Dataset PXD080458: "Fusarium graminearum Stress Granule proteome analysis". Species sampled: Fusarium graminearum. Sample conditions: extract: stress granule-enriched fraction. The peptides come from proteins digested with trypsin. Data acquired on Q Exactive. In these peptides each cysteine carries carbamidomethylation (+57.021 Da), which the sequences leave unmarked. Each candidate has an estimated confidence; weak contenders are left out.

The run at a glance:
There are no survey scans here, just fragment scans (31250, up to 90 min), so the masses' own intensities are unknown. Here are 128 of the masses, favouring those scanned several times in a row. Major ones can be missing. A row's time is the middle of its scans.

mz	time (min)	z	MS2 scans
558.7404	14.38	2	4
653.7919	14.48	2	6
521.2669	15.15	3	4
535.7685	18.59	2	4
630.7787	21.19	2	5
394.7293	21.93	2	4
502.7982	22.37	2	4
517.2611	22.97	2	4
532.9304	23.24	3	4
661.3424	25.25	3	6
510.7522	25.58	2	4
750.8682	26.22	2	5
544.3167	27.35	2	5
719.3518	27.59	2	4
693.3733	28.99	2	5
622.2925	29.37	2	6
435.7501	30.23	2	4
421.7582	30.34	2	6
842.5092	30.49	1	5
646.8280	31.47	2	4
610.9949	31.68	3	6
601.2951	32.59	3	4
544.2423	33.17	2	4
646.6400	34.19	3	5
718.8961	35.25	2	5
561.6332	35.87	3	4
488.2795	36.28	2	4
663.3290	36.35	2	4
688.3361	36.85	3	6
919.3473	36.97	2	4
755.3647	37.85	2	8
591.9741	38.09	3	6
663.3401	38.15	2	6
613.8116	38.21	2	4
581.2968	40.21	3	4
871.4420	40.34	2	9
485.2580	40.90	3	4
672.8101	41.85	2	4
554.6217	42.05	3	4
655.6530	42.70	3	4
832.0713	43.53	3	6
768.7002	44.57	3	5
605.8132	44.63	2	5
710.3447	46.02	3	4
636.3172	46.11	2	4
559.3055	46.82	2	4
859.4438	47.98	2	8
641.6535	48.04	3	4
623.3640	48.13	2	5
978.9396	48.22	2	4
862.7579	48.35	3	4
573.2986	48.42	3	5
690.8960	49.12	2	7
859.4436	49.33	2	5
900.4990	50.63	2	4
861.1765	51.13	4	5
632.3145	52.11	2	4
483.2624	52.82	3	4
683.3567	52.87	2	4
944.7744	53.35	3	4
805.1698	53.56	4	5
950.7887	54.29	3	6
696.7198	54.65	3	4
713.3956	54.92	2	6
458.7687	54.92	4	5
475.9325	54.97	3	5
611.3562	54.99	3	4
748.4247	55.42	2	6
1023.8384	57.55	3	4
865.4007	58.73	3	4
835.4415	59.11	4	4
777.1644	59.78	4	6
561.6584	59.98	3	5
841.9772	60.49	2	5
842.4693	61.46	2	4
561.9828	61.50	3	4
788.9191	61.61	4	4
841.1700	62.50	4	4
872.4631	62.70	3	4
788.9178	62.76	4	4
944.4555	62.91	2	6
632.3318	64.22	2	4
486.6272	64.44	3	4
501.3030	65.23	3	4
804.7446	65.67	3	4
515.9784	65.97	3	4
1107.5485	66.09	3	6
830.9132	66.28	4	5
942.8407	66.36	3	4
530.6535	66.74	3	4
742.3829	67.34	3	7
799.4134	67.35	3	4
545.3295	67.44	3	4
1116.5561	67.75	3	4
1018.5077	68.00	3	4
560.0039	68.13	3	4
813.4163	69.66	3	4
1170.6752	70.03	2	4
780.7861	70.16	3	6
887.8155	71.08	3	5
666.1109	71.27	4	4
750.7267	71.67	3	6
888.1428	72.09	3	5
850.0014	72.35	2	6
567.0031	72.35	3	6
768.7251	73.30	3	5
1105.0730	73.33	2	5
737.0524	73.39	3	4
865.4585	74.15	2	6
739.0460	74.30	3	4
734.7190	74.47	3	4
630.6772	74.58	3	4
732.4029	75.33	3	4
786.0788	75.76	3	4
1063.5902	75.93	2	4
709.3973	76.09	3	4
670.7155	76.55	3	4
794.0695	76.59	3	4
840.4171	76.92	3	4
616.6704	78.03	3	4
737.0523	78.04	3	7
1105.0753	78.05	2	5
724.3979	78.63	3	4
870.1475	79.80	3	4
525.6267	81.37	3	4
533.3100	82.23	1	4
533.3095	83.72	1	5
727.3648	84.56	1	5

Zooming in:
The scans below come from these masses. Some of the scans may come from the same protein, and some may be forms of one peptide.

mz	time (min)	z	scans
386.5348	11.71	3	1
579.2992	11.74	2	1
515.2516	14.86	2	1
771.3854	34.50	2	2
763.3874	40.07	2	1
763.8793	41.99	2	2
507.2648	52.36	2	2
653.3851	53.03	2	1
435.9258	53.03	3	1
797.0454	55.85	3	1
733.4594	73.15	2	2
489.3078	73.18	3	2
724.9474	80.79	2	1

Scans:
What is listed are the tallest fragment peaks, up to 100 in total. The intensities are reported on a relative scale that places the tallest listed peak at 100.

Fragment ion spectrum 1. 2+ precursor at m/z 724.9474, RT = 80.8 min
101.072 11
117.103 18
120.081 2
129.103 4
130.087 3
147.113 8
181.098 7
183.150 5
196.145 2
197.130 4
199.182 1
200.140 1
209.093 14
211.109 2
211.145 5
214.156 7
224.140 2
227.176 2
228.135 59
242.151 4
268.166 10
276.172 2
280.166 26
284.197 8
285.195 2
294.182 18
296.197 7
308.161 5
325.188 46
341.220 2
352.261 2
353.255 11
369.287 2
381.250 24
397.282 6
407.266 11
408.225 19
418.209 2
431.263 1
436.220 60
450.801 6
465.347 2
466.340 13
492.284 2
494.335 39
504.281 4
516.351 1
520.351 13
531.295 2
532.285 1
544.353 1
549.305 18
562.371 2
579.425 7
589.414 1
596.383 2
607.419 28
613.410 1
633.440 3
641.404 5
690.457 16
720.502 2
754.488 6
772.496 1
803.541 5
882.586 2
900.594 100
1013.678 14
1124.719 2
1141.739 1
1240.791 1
Annotated peaks: 900.594 y8+, 436.220 b4+, 228.135 internal VQ, 325.188 internal PVQ, 494.335 internal PLGLL, 607.419 internal PLGLLI, 280.166 a3+, 381.250 internal LPLG, 408.225 a4+, 294.182 y2+, 549.305 b5+, 690.457 y6+, 209.093 b2+, 1013.678 y9+, 520.351 y4+, 101.072 imm. Q, 407.266 y3+, 268.166 internal PLG, 147.113 y1+, 284.197 internal LGL, 181.098 a2+, 214.156 internal QL-CO, 450.801 y8++, 397.282 internal LGLL, 803.541 y7+, 308.161 b3+, 211.145 internal LP, 183.150 internal LP-CO, 129.103 y1-H2O+, 197.130 internal PV, 242.151 internal QL, 130.087 y1-NH3+, 633.440 y5+, 1124.719 y10-NH3+, 227.176 internal LL, 120.081 imm. F, 418.209 b4-H2O+, 531.295 b5-H2O+, 341.220 internal VQL, 276.172 y2-H2O+, 1141.739 y10+, 199.182 internal LL-CO, 200.140 internal VQ-CO
Best hit: (pyro)-QPVQLPLGLLIFK (confidence 99%)
From: enoyl-[acyl-carrier-protein] reductase (FUG_LOCUS613, A0A2H3G8Q0, Gibberella zeae)

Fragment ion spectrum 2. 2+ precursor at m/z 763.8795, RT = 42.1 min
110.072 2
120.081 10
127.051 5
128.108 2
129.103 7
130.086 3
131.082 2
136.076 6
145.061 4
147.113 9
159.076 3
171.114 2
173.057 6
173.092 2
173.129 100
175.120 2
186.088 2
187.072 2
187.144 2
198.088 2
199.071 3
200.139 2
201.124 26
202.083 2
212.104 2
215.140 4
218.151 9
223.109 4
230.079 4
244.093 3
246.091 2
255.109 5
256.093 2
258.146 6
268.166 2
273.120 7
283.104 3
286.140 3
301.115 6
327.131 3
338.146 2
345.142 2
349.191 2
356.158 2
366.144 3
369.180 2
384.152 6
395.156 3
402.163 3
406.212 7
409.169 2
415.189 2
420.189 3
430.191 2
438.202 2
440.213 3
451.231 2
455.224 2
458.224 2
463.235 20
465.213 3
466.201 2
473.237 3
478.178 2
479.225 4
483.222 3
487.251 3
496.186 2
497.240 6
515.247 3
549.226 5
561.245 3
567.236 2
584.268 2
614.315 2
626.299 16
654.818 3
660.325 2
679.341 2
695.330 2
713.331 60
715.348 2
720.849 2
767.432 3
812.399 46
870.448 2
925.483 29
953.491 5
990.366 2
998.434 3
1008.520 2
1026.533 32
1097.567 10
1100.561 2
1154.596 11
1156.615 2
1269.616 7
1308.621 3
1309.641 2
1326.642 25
Annotated peaks: 173.129 a2+, 713.331 y7+, 812.399 y8+, 1026.533 y10+, 925.483 y9+, 201.124 b2+, 1326.642 y14+, 463.235 y5+, 626.299 y6+, 1154.596 y12+, 1097.567 y11+, 218.151 y2+, 147.113 y1+, 129.103 y1-H2O+, 1269.616 y13+, 406.212 y4+, 301.115 internal GN(deam)GA, 173.057 internal GN(deam), 136.076 imm. Y, 258.146 b3+, 230.079 internal GN(deam)G, 145.061 internal GN(deam)-CO, 215.140 internal TL, 130.086 y1-NH3+, 1308.621 y14-H2O+, 244.093 internal N(deam)GA, 286.140 internal LGN(deam), 654.818 y14-H2O++, 483.222 b6-H2O+, 173.092 internal AT, 349.191 y3+, 200.139 y2-H2O+, 584.268 b7-H2O+, 171.114 internal LG, 345.142 internal N(deam)GAT, 187.144 internal TL-CO, 246.091 internal GGM, 1008.520 y10-H2O+, 430.191 b5+
Best hit: SLGN(deam)GATLVSYGGMAK (confidence 99%)
From: enoyl-[acyl-carrier-protein] reductase (FUG_LOCUS613, A0A2H3G8Q0, Gibberella zeae)

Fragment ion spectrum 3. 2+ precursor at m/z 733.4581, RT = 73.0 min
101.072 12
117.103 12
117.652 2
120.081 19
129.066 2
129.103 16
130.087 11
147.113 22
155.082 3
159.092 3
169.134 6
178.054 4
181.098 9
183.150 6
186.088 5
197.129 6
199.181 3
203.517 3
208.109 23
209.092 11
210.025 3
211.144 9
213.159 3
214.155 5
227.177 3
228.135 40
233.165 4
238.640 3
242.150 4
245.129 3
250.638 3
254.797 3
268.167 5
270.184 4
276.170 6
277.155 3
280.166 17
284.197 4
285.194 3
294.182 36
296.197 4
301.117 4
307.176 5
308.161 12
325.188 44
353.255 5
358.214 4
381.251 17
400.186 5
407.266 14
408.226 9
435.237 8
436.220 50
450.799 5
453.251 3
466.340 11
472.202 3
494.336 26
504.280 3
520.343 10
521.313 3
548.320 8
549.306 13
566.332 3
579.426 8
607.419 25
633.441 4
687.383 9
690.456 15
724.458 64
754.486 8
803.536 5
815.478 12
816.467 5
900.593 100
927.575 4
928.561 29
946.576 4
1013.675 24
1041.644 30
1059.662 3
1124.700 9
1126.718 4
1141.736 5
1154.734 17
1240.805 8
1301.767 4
Against scan 1, the neutral mass is about 17.02 Da heavier. Recurring here: scan 1's y4+, y5+, y6+, y7+, y8+, y8++, y9+ and y10+. Moved by the same mass: that scan's b3+ to 325.188, b4+ to 453.251, b5+ to 566.332.
Annotated peaks: 900.593 y8+, 724.458 precursor-H2O++, 436.220 b4-NH3+, 325.188 b3+, 228.135 internal VQ, 294.182 y2+, 1041.644 b10-H2O+, 928.561 b9-H2O+, 494.336 internal PLGLL, 607.419 internal PLGLLI, 1013.675 y9+, 208.109 b2-H2O+, 147.113 y1+, 120.081 imm. F, 381.251 internal LPLG, 1154.734 b11-H2O+, 129.103 y1-H2O+, 690.456 y6+, 407.266 y3+, 549.306 b5-NH3+, 815.478 b8-H2O+, 308.161 b3-NH3+, 101.072 a1+, 209.092 b2-NH3+, 130.087 y1-NH3+, 520.343 y4+, 1124.700 y10-NH3+, 211.144 internal LP, 1240.805 y11+, 548.320 b5-H2O+, 435.237 b4-H2O+, 183.150 internal LP-CO, 276.170 y2-H2O+, 197.129 internal PV, 169.134 internal PV-CO, 307.176 b3-H2O+, 1141.736 y10+, 816.467 b8-NH3+, 803.536 y7+, 214.155 internal QL-CO, 450.799 y8++, 268.167 internal PLG, 284.197 internal LGL, 633.441 y5+, 946.576 b9+, 242.150 internal QL, 199.181 internal LL-CO, 1059.662 b10+, 277.155 y2-NH3+, 453.251 b4+, 566.332 b5+, 227.177 internal LL
Best hit: QPVQLPLGLLIFK (confidence 99%)
From: enoyl-[acyl-carrier-protein] reductase (FUG_LOCUS613, A0A2H3G8Q0, Gibberella zeae)

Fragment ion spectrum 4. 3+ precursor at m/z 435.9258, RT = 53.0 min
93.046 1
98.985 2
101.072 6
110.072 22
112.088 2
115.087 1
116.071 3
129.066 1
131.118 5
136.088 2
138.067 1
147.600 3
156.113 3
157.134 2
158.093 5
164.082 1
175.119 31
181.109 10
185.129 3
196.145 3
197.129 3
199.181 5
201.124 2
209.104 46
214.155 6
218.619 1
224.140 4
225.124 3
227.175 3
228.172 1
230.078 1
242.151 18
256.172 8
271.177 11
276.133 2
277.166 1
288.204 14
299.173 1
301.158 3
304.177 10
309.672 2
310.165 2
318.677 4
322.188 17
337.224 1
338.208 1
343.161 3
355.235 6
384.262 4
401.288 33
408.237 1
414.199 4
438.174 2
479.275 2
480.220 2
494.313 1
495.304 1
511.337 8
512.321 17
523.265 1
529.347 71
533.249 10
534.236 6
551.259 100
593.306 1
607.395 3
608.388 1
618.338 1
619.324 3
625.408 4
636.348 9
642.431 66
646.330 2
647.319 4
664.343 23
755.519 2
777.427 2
Annotated peaks: 551.259 b5+, 529.347 y4+, 642.431 y5+, 209.104 b2+, 401.288 y3+, 175.119 y1+, 664.343 b6+, 110.072 imm. H, 242.151 internal LQ, 512.321 y4-NH3+, 322.188 b3+, 288.204 y2+, 271.177 y2-NH3+, 181.109 a2+, 304.177 b3-H2O+, 533.249 b5-H2O+, 636.348 a6+, 511.337 y4-H2O+, 214.155 internal LQ-CO, 355.235 internal ILQ, 534.236 b5-NH3+, 101.072 imm. Q, 199.181 internal IL-CO, 158.093 y1-NH3+, 647.319 b6-NH3+, 625.408 y5-NH3+, 414.199 internal AIND, 384.262 y3-NH3+, 227.175 internal IL, 343.161 internal IND, 185.129 internal AI, 276.133 b5++, 777.427 b7+, 157.134 internal AI-CO, 646.330 b6-H2O+, 112.088 imm. R-NH3, 755.519 y6+, 299.173 internal AIN, 218.619 b4++, 230.078 internal ND, 523.265 a5+
Best hit: HAINDILQIIR (confidence 99%)
From: enoyl-[acyl-carrier-protein] reductase (FUG_LOCUS613, A0A2H3G8Q0, Gibberella zeae)

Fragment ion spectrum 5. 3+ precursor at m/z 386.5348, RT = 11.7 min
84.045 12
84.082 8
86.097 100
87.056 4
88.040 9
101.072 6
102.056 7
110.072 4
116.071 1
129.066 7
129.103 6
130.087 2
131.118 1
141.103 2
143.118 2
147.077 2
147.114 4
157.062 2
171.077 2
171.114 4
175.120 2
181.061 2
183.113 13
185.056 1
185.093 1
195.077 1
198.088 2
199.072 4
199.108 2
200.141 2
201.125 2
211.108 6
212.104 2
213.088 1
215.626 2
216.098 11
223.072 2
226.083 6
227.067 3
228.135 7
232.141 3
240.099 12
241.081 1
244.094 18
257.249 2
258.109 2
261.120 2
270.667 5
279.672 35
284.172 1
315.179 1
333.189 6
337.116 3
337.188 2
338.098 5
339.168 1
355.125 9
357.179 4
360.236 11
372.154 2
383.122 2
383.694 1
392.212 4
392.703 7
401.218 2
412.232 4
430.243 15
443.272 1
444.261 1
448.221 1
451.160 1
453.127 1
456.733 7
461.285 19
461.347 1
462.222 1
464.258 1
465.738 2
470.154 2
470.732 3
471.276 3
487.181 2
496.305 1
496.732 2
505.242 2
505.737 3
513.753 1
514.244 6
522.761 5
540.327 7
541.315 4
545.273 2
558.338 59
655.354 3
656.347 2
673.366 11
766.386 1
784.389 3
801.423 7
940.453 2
Annotated peaks: 86.097 imm. L/I, 558.338 y5+, 279.672 y5++, 461.285 y4+, 244.094 internal NE, 240.099 internal EQ-H2O, 84.045 imm. E-H2O, 216.098 internal NE-CO, 673.366 y6+, 360.236 y3+, 88.040 imm. D, 84.082 imm. K-NH3, 102.056 imm. E, 456.733 y8-H2O++, 801.423 y7+, 228.135 b2+, 540.327 y5-H2O+, 392.703 y7-NH3++, 226.083 internal NE-H2O, 101.072 imm. Q, 211.108 b2-NH3+, 129.103 y1-H2O+, 514.244 y9-NH3++, 270.667 y5-H2O++, 522.761 y9++, 412.232 internal PTGR, 541.315 y5-NH3+, 357.179 b3+, 171.114 internal PT-CO, 147.114 y1+, 87.056 imm. N, 392.212 y7-H2O++, 655.354 y6-H2O+, 487.181 internal NEQD, 372.154 internal NEQ, 337.188 y6++, 200.141 a2+, 465.738 y8++, 199.108 internal PT, 401.218 y7++, 130.087 y1-NH3+, 258.109 internal EQ, 443.272 y4-H2O+, 339.168 b3-H2O+, 185.093 internal DP-CO, 444.261 y4-NH3+, 315.179 internal TGR, 213.088 internal DP, 513.753 y9-H2O++
Best hit: LNEQDPTGRK (confidence 99%)
From: enoyl-[acyl-carrier-protein] reductase (FUG_LOCUS613, A0A2H3G8Q0, Gibberella zeae)

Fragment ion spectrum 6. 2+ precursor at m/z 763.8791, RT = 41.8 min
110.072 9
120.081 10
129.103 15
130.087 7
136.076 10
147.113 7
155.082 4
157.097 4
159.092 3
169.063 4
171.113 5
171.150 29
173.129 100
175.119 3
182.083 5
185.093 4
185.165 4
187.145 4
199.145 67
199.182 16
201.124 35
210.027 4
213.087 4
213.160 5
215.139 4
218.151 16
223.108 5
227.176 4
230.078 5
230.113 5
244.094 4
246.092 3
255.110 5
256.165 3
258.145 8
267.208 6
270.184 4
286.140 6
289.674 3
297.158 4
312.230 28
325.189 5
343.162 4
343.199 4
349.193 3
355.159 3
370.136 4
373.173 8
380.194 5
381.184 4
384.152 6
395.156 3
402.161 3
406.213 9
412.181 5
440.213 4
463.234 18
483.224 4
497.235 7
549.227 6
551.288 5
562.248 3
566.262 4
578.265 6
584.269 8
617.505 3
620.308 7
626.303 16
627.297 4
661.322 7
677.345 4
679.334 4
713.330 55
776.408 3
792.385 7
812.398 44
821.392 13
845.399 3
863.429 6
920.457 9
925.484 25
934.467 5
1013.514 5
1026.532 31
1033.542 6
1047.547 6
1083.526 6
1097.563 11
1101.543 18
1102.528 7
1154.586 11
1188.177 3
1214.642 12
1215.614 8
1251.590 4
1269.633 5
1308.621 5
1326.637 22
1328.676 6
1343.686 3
Same precursor as scan 2 and at about the same time. Recurring here: scan 2's y6+, y7+, y8+, y9+, y10+, y11+, y12+ and y14+.
Annotated peaks: 173.129 a2+, 713.330 y7+, 812.398 y8+, 201.124 b2+, 1026.532 y10+, 925.484 y9+, 1326.637 y14+, 463.234 y5+, 218.151 y2+, 626.303 y6+, 129.103 y1-H2O+, 1154.586 y12+, 1097.563 y11+, 136.076 imm. Y, 406.213 y4+, 584.269 b7-H2O+, 258.145 b3+, 373.173 b4+, 130.087 y1-NH3+, 147.113 y1+, 286.140 internal LGN(deam), 1308.621 y14-H2O+, 230.078 internal GN(deam)G, 213.160 internal LV, 412.181 b5-H2O+, 171.113 internal LG, 230.113 internal GAT, 215.139 internal TL, 185.165 internal LV-CO, 343.199 internal GATL, 343.162 internal LGN(deam)G, 187.145 internal TL-CO, 483.224 b6-H2O+, 244.094 internal N(deam)GA, 349.193 y3+, 246.092 internal GGM, 355.159 b4-H2O+
Best hit: SLGN(deam)GATLVSYGGMAK (confidence 99%)
From: enoyl-[acyl-carrier-protein] reductase (FUG_LOCUS613, A0A2H3G8Q0, Gibberella zeae)

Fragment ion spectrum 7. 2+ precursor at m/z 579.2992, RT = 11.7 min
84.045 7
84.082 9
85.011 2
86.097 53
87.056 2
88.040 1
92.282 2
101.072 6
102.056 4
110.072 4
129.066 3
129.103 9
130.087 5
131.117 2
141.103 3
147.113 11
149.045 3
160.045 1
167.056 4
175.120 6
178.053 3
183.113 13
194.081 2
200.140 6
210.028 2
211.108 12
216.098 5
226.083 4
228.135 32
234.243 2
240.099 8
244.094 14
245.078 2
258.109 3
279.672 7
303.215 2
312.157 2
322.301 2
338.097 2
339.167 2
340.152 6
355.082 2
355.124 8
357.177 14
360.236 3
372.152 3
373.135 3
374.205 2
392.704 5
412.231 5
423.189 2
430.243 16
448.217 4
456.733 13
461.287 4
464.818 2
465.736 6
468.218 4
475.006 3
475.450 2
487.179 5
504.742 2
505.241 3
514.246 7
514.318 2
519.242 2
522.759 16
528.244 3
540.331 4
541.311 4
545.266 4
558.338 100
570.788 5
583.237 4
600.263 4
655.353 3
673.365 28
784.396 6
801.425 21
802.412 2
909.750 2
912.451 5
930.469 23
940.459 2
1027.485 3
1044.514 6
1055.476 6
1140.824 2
The same neutral mass as scan 5, in a different charge state and at about the same time. Recurring here: that scan's y3+, y4+, y5+, y5++, y6+, y7+, y8++ and y9++.
Annotated peaks: 558.338 y5+, 86.097 imm. L/I, 228.135 b2+, 673.365 y6+, 930.469 y8+, 801.425 y7+, 522.759 y9++, 357.177 b3+, 244.094 internal NE, 456.733 y8-H2O++, 211.108 b2-NH3+, 147.113 y1+, 84.082 imm. K-NH3, 129.103 y1-H2O+, 240.099 internal EQ-H2O, 355.124 internal EQD-H2O, 84.045 imm. E-H2O, 514.246 y9-NH3++, 279.672 y5++, 101.072 imm. Q, 465.736 y8++, 784.396 y7-NH3+, 200.140 a2+, 1044.514 y9+, 340.152 b3-NH3+, 570.788 precursor-NH3++, 912.451 y8-H2O+, 392.704 y7-NH3++, 130.087 y1-NH3+, 412.231 internal PTGR, 216.098 internal NE-CO, 487.179 internal NEQD, 541.311 y5-NH3+, 102.056 imm. E, 540.331 y5-H2O+, 600.263 b5+, 226.083 internal NE-H2O, 583.237 b5-NH3+, 461.287 y4+, 655.353 y6-H2O+, 360.236 y3+, 1027.485 y9-NH3+, 258.109 internal EQ, 373.135 internal EQD, 372.152 internal NEQ, 303.215 y2+, 87.056 imm. N, 339.167 b3-H2O+, 88.040 imm. D
Best hit: LNEQDPTGRK (confidence 99%)
From: enoyl-[acyl-carrier-protein] reductase (FUG_LOCUS613, A0A2H3G8Q0, Gibberella zeae)

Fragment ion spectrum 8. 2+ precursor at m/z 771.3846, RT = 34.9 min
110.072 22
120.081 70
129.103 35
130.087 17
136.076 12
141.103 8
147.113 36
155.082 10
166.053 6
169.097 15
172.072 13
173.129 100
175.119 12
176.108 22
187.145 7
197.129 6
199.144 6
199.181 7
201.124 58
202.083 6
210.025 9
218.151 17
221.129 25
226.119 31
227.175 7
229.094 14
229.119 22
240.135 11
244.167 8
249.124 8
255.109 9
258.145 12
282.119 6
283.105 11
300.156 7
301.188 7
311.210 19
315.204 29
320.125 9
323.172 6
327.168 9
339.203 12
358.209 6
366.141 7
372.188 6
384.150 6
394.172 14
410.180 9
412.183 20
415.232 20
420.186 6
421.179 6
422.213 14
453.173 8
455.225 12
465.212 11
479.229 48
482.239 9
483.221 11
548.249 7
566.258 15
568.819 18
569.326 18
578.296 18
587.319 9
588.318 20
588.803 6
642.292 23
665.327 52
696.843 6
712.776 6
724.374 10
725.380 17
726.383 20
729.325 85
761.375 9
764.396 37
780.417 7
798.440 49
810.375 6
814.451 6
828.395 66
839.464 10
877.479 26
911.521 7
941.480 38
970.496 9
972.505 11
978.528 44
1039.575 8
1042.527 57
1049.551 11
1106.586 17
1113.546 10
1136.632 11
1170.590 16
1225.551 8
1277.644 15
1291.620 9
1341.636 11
Against scan 2, this peptide measures about 15.01 Da heavier. Recurring here: that scan's b2+, b3+, y1+ and y2+. Shifted by that mass: scan 2's y14+ to 1341.636.
Annotated peaks: 173.129 a2+, 729.325 y7+, 828.395 y8+, 201.124 b2+, 1042.527 y10+, 665.327 y7-CH4SO+, 479.229 y5+, 978.528 y10-CH4SO+, 941.480 y9+, 764.396 y8-CH4SO+, 147.113 y1+, 129.103 y1-H2O+, 877.479 y9-CH4SO+, 642.292 y6+, 415.232 y5-CH4SO+, 412.183 b5-NH3+, 578.296 y6-CH4SO+, 218.151 y2+, 130.087 y1-NH3+, 1106.586 y12-CH4SO+, 1170.590 y12+, 229.094 internal GNG, 422.213 y4+, 258.145 b3+, 136.076 imm. Y, 1341.636 y14+, 240.135 b3-H2O+, 483.221 b6-NH3+, 482.239 b6-H2O+, 301.188 y3-CH4SO+, 372.188 b4+, 810.375 y8-H2O+, 358.209 y4-CH4SO+
Best hit: SLGNGATLVSYGGM(ox)AK (confidence 99%)
From: enoyl-[acyl-carrier-protein] reductase (FUG_LOCUS613, A0A2H3G8Q0, Gibberella zeae)

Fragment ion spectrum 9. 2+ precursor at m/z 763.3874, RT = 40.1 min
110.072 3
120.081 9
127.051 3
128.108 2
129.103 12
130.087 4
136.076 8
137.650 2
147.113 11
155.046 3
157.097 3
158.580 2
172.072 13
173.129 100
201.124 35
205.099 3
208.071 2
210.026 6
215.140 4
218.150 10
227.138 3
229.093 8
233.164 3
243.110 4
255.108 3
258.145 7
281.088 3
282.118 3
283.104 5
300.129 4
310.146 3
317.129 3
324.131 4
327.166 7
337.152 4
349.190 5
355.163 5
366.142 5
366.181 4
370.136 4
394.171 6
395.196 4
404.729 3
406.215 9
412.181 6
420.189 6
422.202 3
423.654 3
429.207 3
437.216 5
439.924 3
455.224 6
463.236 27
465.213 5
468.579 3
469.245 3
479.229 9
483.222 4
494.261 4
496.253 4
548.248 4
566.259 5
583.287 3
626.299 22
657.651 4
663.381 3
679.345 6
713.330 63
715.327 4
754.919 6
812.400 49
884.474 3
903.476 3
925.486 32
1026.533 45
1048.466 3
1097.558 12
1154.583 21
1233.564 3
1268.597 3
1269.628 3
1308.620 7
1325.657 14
Relative to scan 6, the neutral mass is about 0.98 Da lighter. Recurring here: that scan's y5+, y6+, y7+, y8+, y9+, y10+, y11+ and y12+. Moved by the same mass: that scan's y14+ to 1325.657.
Annotated peaks: 173.129 a2+, 713.330 y7+, 812.400 y8+, 1026.533 y10+, 201.124 b2+, 925.486 y9+, 463.236 y5+, 626.299 y6+, 1154.583 y12+, 1325.657 y14+, 172.072 internal GN, 129.103 y1-H2O+, 1097.558 y11+, 147.113 y1+, 218.150 y2+, 406.215 y4+, 136.076 imm. Y, 229.093 internal GNG, 1308.620 b14+, 258.145 b3+, 412.181 b5-NH3+, 349.190 y3+, 355.163 b4-NH3+, 300.129 internal GNGA, 130.087 y1-NH3+, 483.222 b6-NH3+, 243.110 internal NGA, 215.140 internal TL, 583.287 b7-H2O+, 317.129 internal GGMA, 429.207 b5+
Best hit: SLGNGATLVSYGGMAK (confidence 99%)
From: enoyl-[acyl-carrier-protein] reductase (FUG_LOCUS613, A0A2H3G8Q0, Gibberella zeae)

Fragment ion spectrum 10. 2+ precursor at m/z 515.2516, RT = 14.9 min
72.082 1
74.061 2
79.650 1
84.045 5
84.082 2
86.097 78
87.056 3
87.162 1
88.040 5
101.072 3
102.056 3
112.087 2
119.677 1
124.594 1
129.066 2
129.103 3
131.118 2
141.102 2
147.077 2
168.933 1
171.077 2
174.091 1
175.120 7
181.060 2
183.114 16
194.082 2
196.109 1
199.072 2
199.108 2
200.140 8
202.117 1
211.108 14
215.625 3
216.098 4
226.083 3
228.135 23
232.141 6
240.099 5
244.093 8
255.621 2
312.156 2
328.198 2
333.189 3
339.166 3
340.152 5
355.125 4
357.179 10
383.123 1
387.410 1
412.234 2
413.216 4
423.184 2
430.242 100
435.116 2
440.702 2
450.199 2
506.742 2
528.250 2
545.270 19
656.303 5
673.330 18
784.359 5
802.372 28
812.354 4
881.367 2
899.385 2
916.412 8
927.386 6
Against scan 5, the neutral mass is about 128.09 Da lighter. The peaks in common include that scan's b2+ and b3+. Moved by the same mass, divided by the ion's charge: that scan's y3+ to 232.141 (y2+ here), y4+ to 333.189 (y3+ here), y5+ to 430.242 (y4+ here), y5++ to 215.625 (y4++ here), y6+ to 545.270 (y5+ here).
Annotated peaks: 430.242 y4+, 86.097 imm. L/I, 802.372 y7+, 228.135 b2+, 545.270 y5+, 673.330 y6+, 211.108 b2-NH3+, 357.179 b3+, 200.140 a2+, 244.093 internal NE, 916.412 y8+, 175.120 y1+, 232.141 y2+, 340.152 b3-NH3+, 656.303 y6-NH3+, 88.040 imm. D, 84.045 imm. E-H2O, 784.359 y7-H2O+, 216.098 internal NE-CO, 413.216 y4-NH3+, 333.189 y3+, 226.083 internal NE-H2O, 339.166 b3-H2O+, 215.625 y4++, 102.056 imm. E, 87.056 imm. N, 101.072 imm. Q, 412.234 y4-H2O+, 899.385 y8-NH3+, 199.108 internal PT, 112.087 imm. R-NH3, 450.199 y8-NH3++, 506.742 precursor-NH3++, 74.061 imm. T
Best hit: LNEQDPTGR (confidence 99%)
From: enoyl-[acyl-carrier-protein] reductase (FUG_LOCUS613, A0A2H3G8Q0, Gibberella zeae)

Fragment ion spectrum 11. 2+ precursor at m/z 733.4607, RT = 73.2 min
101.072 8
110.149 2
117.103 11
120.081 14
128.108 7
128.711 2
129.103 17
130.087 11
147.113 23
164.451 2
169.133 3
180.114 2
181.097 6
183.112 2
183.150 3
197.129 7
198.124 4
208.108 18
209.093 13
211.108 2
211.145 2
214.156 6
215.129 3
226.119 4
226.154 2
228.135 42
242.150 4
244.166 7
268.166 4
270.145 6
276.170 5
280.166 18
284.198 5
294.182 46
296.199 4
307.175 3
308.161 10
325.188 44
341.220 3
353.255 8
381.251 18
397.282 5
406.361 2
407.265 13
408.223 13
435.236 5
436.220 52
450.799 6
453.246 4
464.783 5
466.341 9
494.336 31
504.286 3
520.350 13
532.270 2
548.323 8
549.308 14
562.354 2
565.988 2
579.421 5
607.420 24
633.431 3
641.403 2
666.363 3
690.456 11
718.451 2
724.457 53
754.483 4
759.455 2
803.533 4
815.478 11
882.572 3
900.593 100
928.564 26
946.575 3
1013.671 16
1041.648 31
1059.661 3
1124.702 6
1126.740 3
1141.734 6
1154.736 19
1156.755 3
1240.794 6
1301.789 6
The same precursor as scan 3 and at about the same time. Shared peaks include scan 3's y5+, y6+, y7+, y8+, y8++, y9+, y10+ and y11+.
Annotated peaks: 900.593 y8+, 724.457 precursor-H2O++, 436.220 b4-NH3+, 294.182 y2+, 325.188 b3+, 228.135 internal VQ, 494.336 internal PLGLL, 1041.648 b10-H2O+, 928.564 b9-H2O+, 607.420 internal PLGLLI, 147.113 y1+, 1154.736 b11-H2O+, 208.108 b2-H2O+, 381.251 internal LPLG, 129.103 y1-H2O+, 1013.671 y9+, 120.081 imm. F, 549.308 b5-NH3+, 407.265 y3+, 520.350 y4+, 209.093 b2-NH3+, 815.478 b8-H2O+, 130.087 y1-NH3+, 690.456 y6+, 308.161 b3-NH3+, 101.072 a1+, 548.323 b5-H2O+, 197.129 internal PV, 214.156 internal QL-CO, 1124.702 y10-NH3+, 1240.794 y11+, 1301.789 b12-H2O+, 1141.734 y10+, 450.799 y8++, 435.236 b4-H2O+, 276.170 y2-H2O+, 397.282 internal LGLL, 284.198 internal LGL, 226.119 b2+, 268.166 internal PLG, 242.150 internal QL, 198.124 a2+, 453.246 b4+, 803.533 y7+, 946.575 b9+, 633.431 y5+, 307.175 b3-H2O+, 1059.661 b10+, 341.220 internal VQL, 169.133 internal PV-CO, 183.150 internal LP-CO, 211.145 internal LP
Best hit: QPVQLPLGLLIFK (confidence 99%)
From: enoyl-[acyl-carrier-protein] reductase (FUG_LOCUS613, A0A2H3G8Q0, Gibberella zeae)

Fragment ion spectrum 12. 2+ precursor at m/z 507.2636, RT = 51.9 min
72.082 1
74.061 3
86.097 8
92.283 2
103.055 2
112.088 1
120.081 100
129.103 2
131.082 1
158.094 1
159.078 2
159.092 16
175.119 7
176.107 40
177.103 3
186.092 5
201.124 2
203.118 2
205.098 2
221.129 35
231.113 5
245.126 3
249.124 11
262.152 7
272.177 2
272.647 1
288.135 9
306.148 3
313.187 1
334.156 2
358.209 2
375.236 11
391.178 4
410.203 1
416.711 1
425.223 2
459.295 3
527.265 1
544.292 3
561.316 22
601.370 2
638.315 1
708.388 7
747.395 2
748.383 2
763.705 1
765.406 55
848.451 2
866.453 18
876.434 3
Annotated peaks: 120.081 imm. F, 765.406 y6+, 221.129 a2+, 561.316 y4+, 866.453 y7+, 159.092 imm. W, 249.124 b2+, 375.236 y3+, 288.135 b3-H2O+, 86.097 imm. L/I, 175.119 y1+, 708.388 y5+, 262.152 y2+, 231.113 b2-H2O+, 391.178 internal GFW, 544.292 y4-NH3+, 177.103 internal GF-CO, 306.148 b3+, 74.061 imm. T, 245.126 y2-NH3+, 358.209 y3-NH3+, 201.124 internal LS, 848.451 y7-H2O+, 748.383 y6-NH3+, 747.395 y6-H2O+, 334.156 internal FW, 205.098 internal GF, 159.078 internal TG, 272.647 y4-NH3++, 131.082 internal TG-CO, 158.094 y1-NH3+, 112.088 imm. R-NH3
Best hit: FTGFWLSR (confidence 99%)
From: enoyl-[acyl-carrier-protein] reductase (FUG_LOCUS613, A0A2H3G8Q0, Gibberella zeae)

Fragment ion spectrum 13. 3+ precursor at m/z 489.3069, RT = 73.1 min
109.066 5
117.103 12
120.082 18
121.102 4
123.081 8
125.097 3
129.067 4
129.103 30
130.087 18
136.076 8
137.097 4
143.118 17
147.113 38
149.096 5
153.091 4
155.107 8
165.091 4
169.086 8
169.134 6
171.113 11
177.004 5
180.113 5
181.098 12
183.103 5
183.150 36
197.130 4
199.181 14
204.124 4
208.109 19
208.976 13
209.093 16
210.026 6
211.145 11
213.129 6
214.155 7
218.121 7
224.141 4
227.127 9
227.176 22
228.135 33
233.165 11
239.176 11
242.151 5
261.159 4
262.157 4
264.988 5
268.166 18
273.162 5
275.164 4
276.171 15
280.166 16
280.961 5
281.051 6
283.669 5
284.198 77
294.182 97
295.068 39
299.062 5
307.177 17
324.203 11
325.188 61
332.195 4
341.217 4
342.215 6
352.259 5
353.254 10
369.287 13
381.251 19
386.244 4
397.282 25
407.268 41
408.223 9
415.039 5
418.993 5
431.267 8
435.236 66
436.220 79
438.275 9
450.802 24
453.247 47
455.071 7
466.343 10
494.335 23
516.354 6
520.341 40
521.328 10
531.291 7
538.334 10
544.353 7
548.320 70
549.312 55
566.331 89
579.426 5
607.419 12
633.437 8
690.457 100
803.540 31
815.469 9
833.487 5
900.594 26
The same neutral mass as scan 3, in a different charge state and at about the same time. Recurring here: that scan's y1+, y2+, y3+, y5+, y6+, y7+, y8+ and y8++.
Annotated peaks: 690.457 y6+, 294.182 y2+, 566.331 b5+, 436.220 b4-NH3+, 284.198 internal LGL, 548.320 b5-H2O+, 435.236 b4-H2O+, 325.188 b3+, 453.247 b4+, 407.268 y3+, 147.113 y1+, 183.150 internal LP-CO, 228.135 internal VQ, 803.540 y7+, 129.103 y1-H2O+, 900.594 y8+, 397.282 internal LGLL, 450.802 y8++, 494.335 internal PLGLL, 227.176 internal LL, 208.109 b2-H2O+, 381.251 y10+++, 130.087 y1-NH3+, 120.082 imm. F, 268.166 internal PLG, 307.177 b3-H2O+, 143.118 internal LG-CO, 209.093 b2-NH3+, 276.171 y2-H2O+, 199.181 internal LL-CO, 607.419 internal PLGLLI, 171.113 internal LG, 233.165 internal IF-CO, 211.145 internal LP, 538.334 a5+, 438.275 internal PVQL, 633.437 y5+, 214.155 internal QL-CO, 169.134 internal PV-CO, 833.487 b8+, 242.151 internal QL, 197.130 internal PV, 341.217 internal VQL, 261.159 internal IF
Best hit: QPVQLPLGLLIFK (confidence 90%)
From: enoyl-[acyl-carrier-protein] reductase (FUG_LOCUS613, A0A2H3G8Q0, Gibberella zeae)

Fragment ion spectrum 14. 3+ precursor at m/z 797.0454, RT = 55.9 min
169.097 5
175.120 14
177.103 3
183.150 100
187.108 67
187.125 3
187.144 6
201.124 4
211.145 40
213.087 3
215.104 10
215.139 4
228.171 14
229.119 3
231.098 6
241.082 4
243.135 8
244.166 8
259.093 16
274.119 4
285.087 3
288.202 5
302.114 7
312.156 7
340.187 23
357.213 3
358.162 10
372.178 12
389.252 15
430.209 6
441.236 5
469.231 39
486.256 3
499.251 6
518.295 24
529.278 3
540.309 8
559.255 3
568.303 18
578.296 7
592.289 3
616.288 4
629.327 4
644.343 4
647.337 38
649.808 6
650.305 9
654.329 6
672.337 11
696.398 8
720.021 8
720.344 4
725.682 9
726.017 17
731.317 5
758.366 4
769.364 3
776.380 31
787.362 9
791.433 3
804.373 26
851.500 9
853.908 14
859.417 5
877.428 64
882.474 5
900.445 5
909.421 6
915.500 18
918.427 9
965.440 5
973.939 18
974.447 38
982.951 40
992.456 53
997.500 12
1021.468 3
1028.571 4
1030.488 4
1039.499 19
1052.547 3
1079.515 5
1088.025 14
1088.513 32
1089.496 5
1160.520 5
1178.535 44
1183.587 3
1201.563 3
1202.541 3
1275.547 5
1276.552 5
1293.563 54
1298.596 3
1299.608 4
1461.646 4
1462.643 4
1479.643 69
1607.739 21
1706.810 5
Annotated peaks: 183.150 internal PI-CO, 1479.643 y11+, 187.108 a2+, 877.428 y7+, 1293.563 y10+, 992.456 y8+, 1178.535 y9+, 982.951 y15++, 211.145 internal PI, 469.231 internal PIEE, 974.447 y8-H2O+, 647.337 y5+, 776.380 y6+, 804.373 y12++, 518.295 y4+, 340.187 internal PIE, 1607.739 y12+, 1039.499 y16++, 568.303 internal PIEEV, 973.939 y15-H2O++, 726.017 y17+++ M+1, 259.093 internal EE, 389.252 y3+, 1088.025 y17++, 175.120 y1+, 228.171 internal VK, 853.908 y13++, 372.178 internal IEE, 358.162 internal EEV, 215.104 b2+, 918.427 y14++, 725.682 y17+++, 243.135 internal IE, 696.398 internal PIEEVK, 312.156 b3+, 302.114 internal WD, 231.098 internal TE, 187.144 internal TL-CO, 909.421 y14-H2O++, 430.209 y7-H2O++, 1160.520 y9-H2O+, 288.202 y2+, 1706.810 y13+, 1276.552 y10-H2O+ M+1, 859.417 y7-H2O+, 1079.515 y17-NH3++, 731.317 y11-H2O++, 1275.547 y10-H2O+, 201.124 internal EV-CO, 215.139 internal TL, 274.119 internal WD-CO, 241.082 internal EE-H2O, 1030.488 y16-H2O++, 616.288 internal KWDW, 629.327 y5-H2O+, 758.366 y6-H2O+, 229.119 internal EV, 486.256 internal EEVK, 357.213 internal EVK, 213.087 internal TE-H2O, 529.278 internal VKWD
Best hit: DVPIEEVKWDWDTEEETLR (confidence 99%)
From: enoyl-[acyl-carrier-protein] reductase (FUG_LOCUS613, A0A2H3G8Q0, Gibberella zeae)

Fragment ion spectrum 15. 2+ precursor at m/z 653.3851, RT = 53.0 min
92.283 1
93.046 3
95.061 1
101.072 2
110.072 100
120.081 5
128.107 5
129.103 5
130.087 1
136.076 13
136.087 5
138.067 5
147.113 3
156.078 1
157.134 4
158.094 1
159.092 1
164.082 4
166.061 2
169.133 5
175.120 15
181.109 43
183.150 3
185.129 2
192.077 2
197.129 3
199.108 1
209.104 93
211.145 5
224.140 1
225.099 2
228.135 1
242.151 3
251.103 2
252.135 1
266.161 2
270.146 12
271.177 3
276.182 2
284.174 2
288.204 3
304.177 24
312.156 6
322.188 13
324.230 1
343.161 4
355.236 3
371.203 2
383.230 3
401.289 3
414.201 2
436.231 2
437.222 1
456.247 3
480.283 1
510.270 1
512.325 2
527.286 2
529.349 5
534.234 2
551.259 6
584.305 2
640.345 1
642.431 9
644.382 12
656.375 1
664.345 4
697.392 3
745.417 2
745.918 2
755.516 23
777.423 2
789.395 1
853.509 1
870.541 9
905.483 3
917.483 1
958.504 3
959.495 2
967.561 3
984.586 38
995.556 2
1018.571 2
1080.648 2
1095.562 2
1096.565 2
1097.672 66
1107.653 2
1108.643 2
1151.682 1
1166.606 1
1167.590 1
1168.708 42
Same neutral mass as scan 4, in a different charge state and at about the same time. The peaks in common include that scan's b6+, b7+, y1+, y2+, y3+, y4+, y5+ and y6+.
Annotated peaks: 110.072 imm. H, 209.104 b2+, 1097.672 y9+, 181.109 a2+, 1168.708 y10+, 984.586 y8+, 304.177 b3-H2O+, 755.516 y6+, 175.120 y1+, 322.188 b3+, 644.382 precursor-H2O++, 642.431 y5+, 870.541 y7+, 551.259 b5+, 529.349 y4+, 157.134 internal AI-CO, 664.345 b6+, 343.161 internal IND, 401.289 y3+, 456.247 internal INDI, 905.483 b8+, 967.561 y8-NH3+, 288.204 y2+, 242.151 internal LQ, 271.177 y2-NH3+, 355.236 internal ILQ, 777.423 b7+, 436.231 b4+, 1080.648 y9-NH3+, 101.072 imm. Q, 414.201 internal AIND, 534.234 b5-NH3+, 512.325 y4-NH3+, 185.129 internal AI, 1018.571 b9+, 853.509 y7-NH3+, 228.135 internal IN, 158.094 y1-NH3+, 1151.682 y10-NH3+
Best hit: HAINDILQIIR (confidence 99%)
From: enoyl-[acyl-carrier-protein] reductase (FUG_LOCUS613, A0A2H3G8Q0, Gibberella zeae)

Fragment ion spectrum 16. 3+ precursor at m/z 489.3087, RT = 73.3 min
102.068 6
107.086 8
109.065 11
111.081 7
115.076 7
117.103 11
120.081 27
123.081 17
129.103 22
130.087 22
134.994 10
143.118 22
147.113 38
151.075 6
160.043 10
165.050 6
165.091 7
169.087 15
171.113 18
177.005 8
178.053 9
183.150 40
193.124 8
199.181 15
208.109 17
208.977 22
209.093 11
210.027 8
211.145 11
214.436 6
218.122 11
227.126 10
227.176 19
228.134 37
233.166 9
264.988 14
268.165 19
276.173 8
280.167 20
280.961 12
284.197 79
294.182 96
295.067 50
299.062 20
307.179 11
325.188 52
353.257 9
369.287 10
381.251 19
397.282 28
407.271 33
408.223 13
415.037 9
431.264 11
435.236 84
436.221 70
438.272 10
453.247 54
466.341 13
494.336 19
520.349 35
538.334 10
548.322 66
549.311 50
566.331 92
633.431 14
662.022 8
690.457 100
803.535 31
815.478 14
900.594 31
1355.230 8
The same neutral mass as scan 11, in a different charge state and at about the same time. Recurring here: scan 11's y1+, y2+, y3+, y4+, y5+, y6+, y7+ and y8+.
Annotated peaks: 690.457 y6+, 294.182 y2+, 566.331 b5+, 435.236 b4-H2O+, 284.197 internal LGL, 436.221 b4-NH3+, 548.322 b5-H2O+, 453.247 b4+, 325.188 b3+, 183.150 internal LP-CO, 147.113 y1+, 228.134 internal VQ, 520.349 y4+, 407.271 y3+, 900.594 y8+, 803.535 y7+, 397.282 internal LGLL, 120.081 imm. F, 143.118 internal LG-CO, 130.087 y1-NH3+, 129.103 y1-H2O+, 381.251 y10+++, 268.165 internal PLG, 227.176 internal LL, 494.336 internal PLGLL, 171.113 internal LG, 208.109 b2-H2O+, 199.181 internal LL-CO, 633.431 y5+, 815.478 b8-H2O+, 209.093 b2-NH3+, 307.179 b3-H2O+, 211.145 internal LP, 438.272 internal PVQL, 538.334 a5+, 276.173 y2-H2O+
Best hit: QPVQLPLGLLIFK (confidence 99%)
From: enoyl-[acyl-carrier-protein] reductase (FUG_LOCUS613, A0A2H3G8Q0, Gibberella zeae)

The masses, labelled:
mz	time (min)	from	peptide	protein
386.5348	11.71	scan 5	LNEQDPTGRK	enoyl-[acyl-carrier-protein] reductase (A0A2H3G8Q0)
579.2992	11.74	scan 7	LNEQDPTGRK	enoyl-[acyl-carrier-protein] reductase (A0A2H3G8Q0)
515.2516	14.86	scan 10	LNEQDPTGR	enoyl-[acyl-carrier-protein] reductase (A0A2H3G8Q0)
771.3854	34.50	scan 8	SLGNGATLVSYGGM(ox)AK	enoyl-[acyl-carrier-protein] reductase (A0A2H3G8Q0)
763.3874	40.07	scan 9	SLGNGATLVSYGGMAK	enoyl-[acyl-carrier-protein] reductase (A0A2H3G8Q0)
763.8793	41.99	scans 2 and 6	SLGN(deam)GATLVSYGGMAK	enoyl-[acyl-carrier-protein] reductase (A0A2H3G8Q0)
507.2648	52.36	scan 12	FTGFWLSR	enoyl-[acyl-carrier-protein] reductase (A0A2H3G8Q0)
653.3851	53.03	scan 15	HAINDILQIIR	enoyl-[acyl-carrier-protein] reductase (A0A2H3G8Q0)
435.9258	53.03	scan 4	HAINDILQIIR	enoyl-[acyl-carrier-protein] reductase (A0A2H3G8Q0)
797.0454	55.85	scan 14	DVPIEEVKWDWDTEEETLR	enoyl-[acyl-carrier-protein] reductase (A0A2H3G8Q0)
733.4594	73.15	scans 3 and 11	QPVQLPLGLLIFK	enoyl-[acyl-carrier-protein] reductase (A0A2H3G8Q0)
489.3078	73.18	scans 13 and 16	QPVQLPLGLLIFK	enoyl-[acyl-carrier-protein] reductase (A0A2H3G8Q0)
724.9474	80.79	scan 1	(pyro)-QPVQLPLGLLIFK	enoyl-[acyl-carrier-protein] reductase (A0A2H3G8Q0)

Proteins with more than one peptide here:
- Scans 1, 2, 3, 4, 5, 6, 7, 8, 9, 10, 11, 12, 13, 14, 15 and 16: 7 peptides of enoyl-[acyl-carrier-protein] reductase (FUG_LOCUS613, A0A2H3G8Q0, Gibberella zeae). These scans cover residues 313-341, 345-373 and 379-397 of its 419 residues.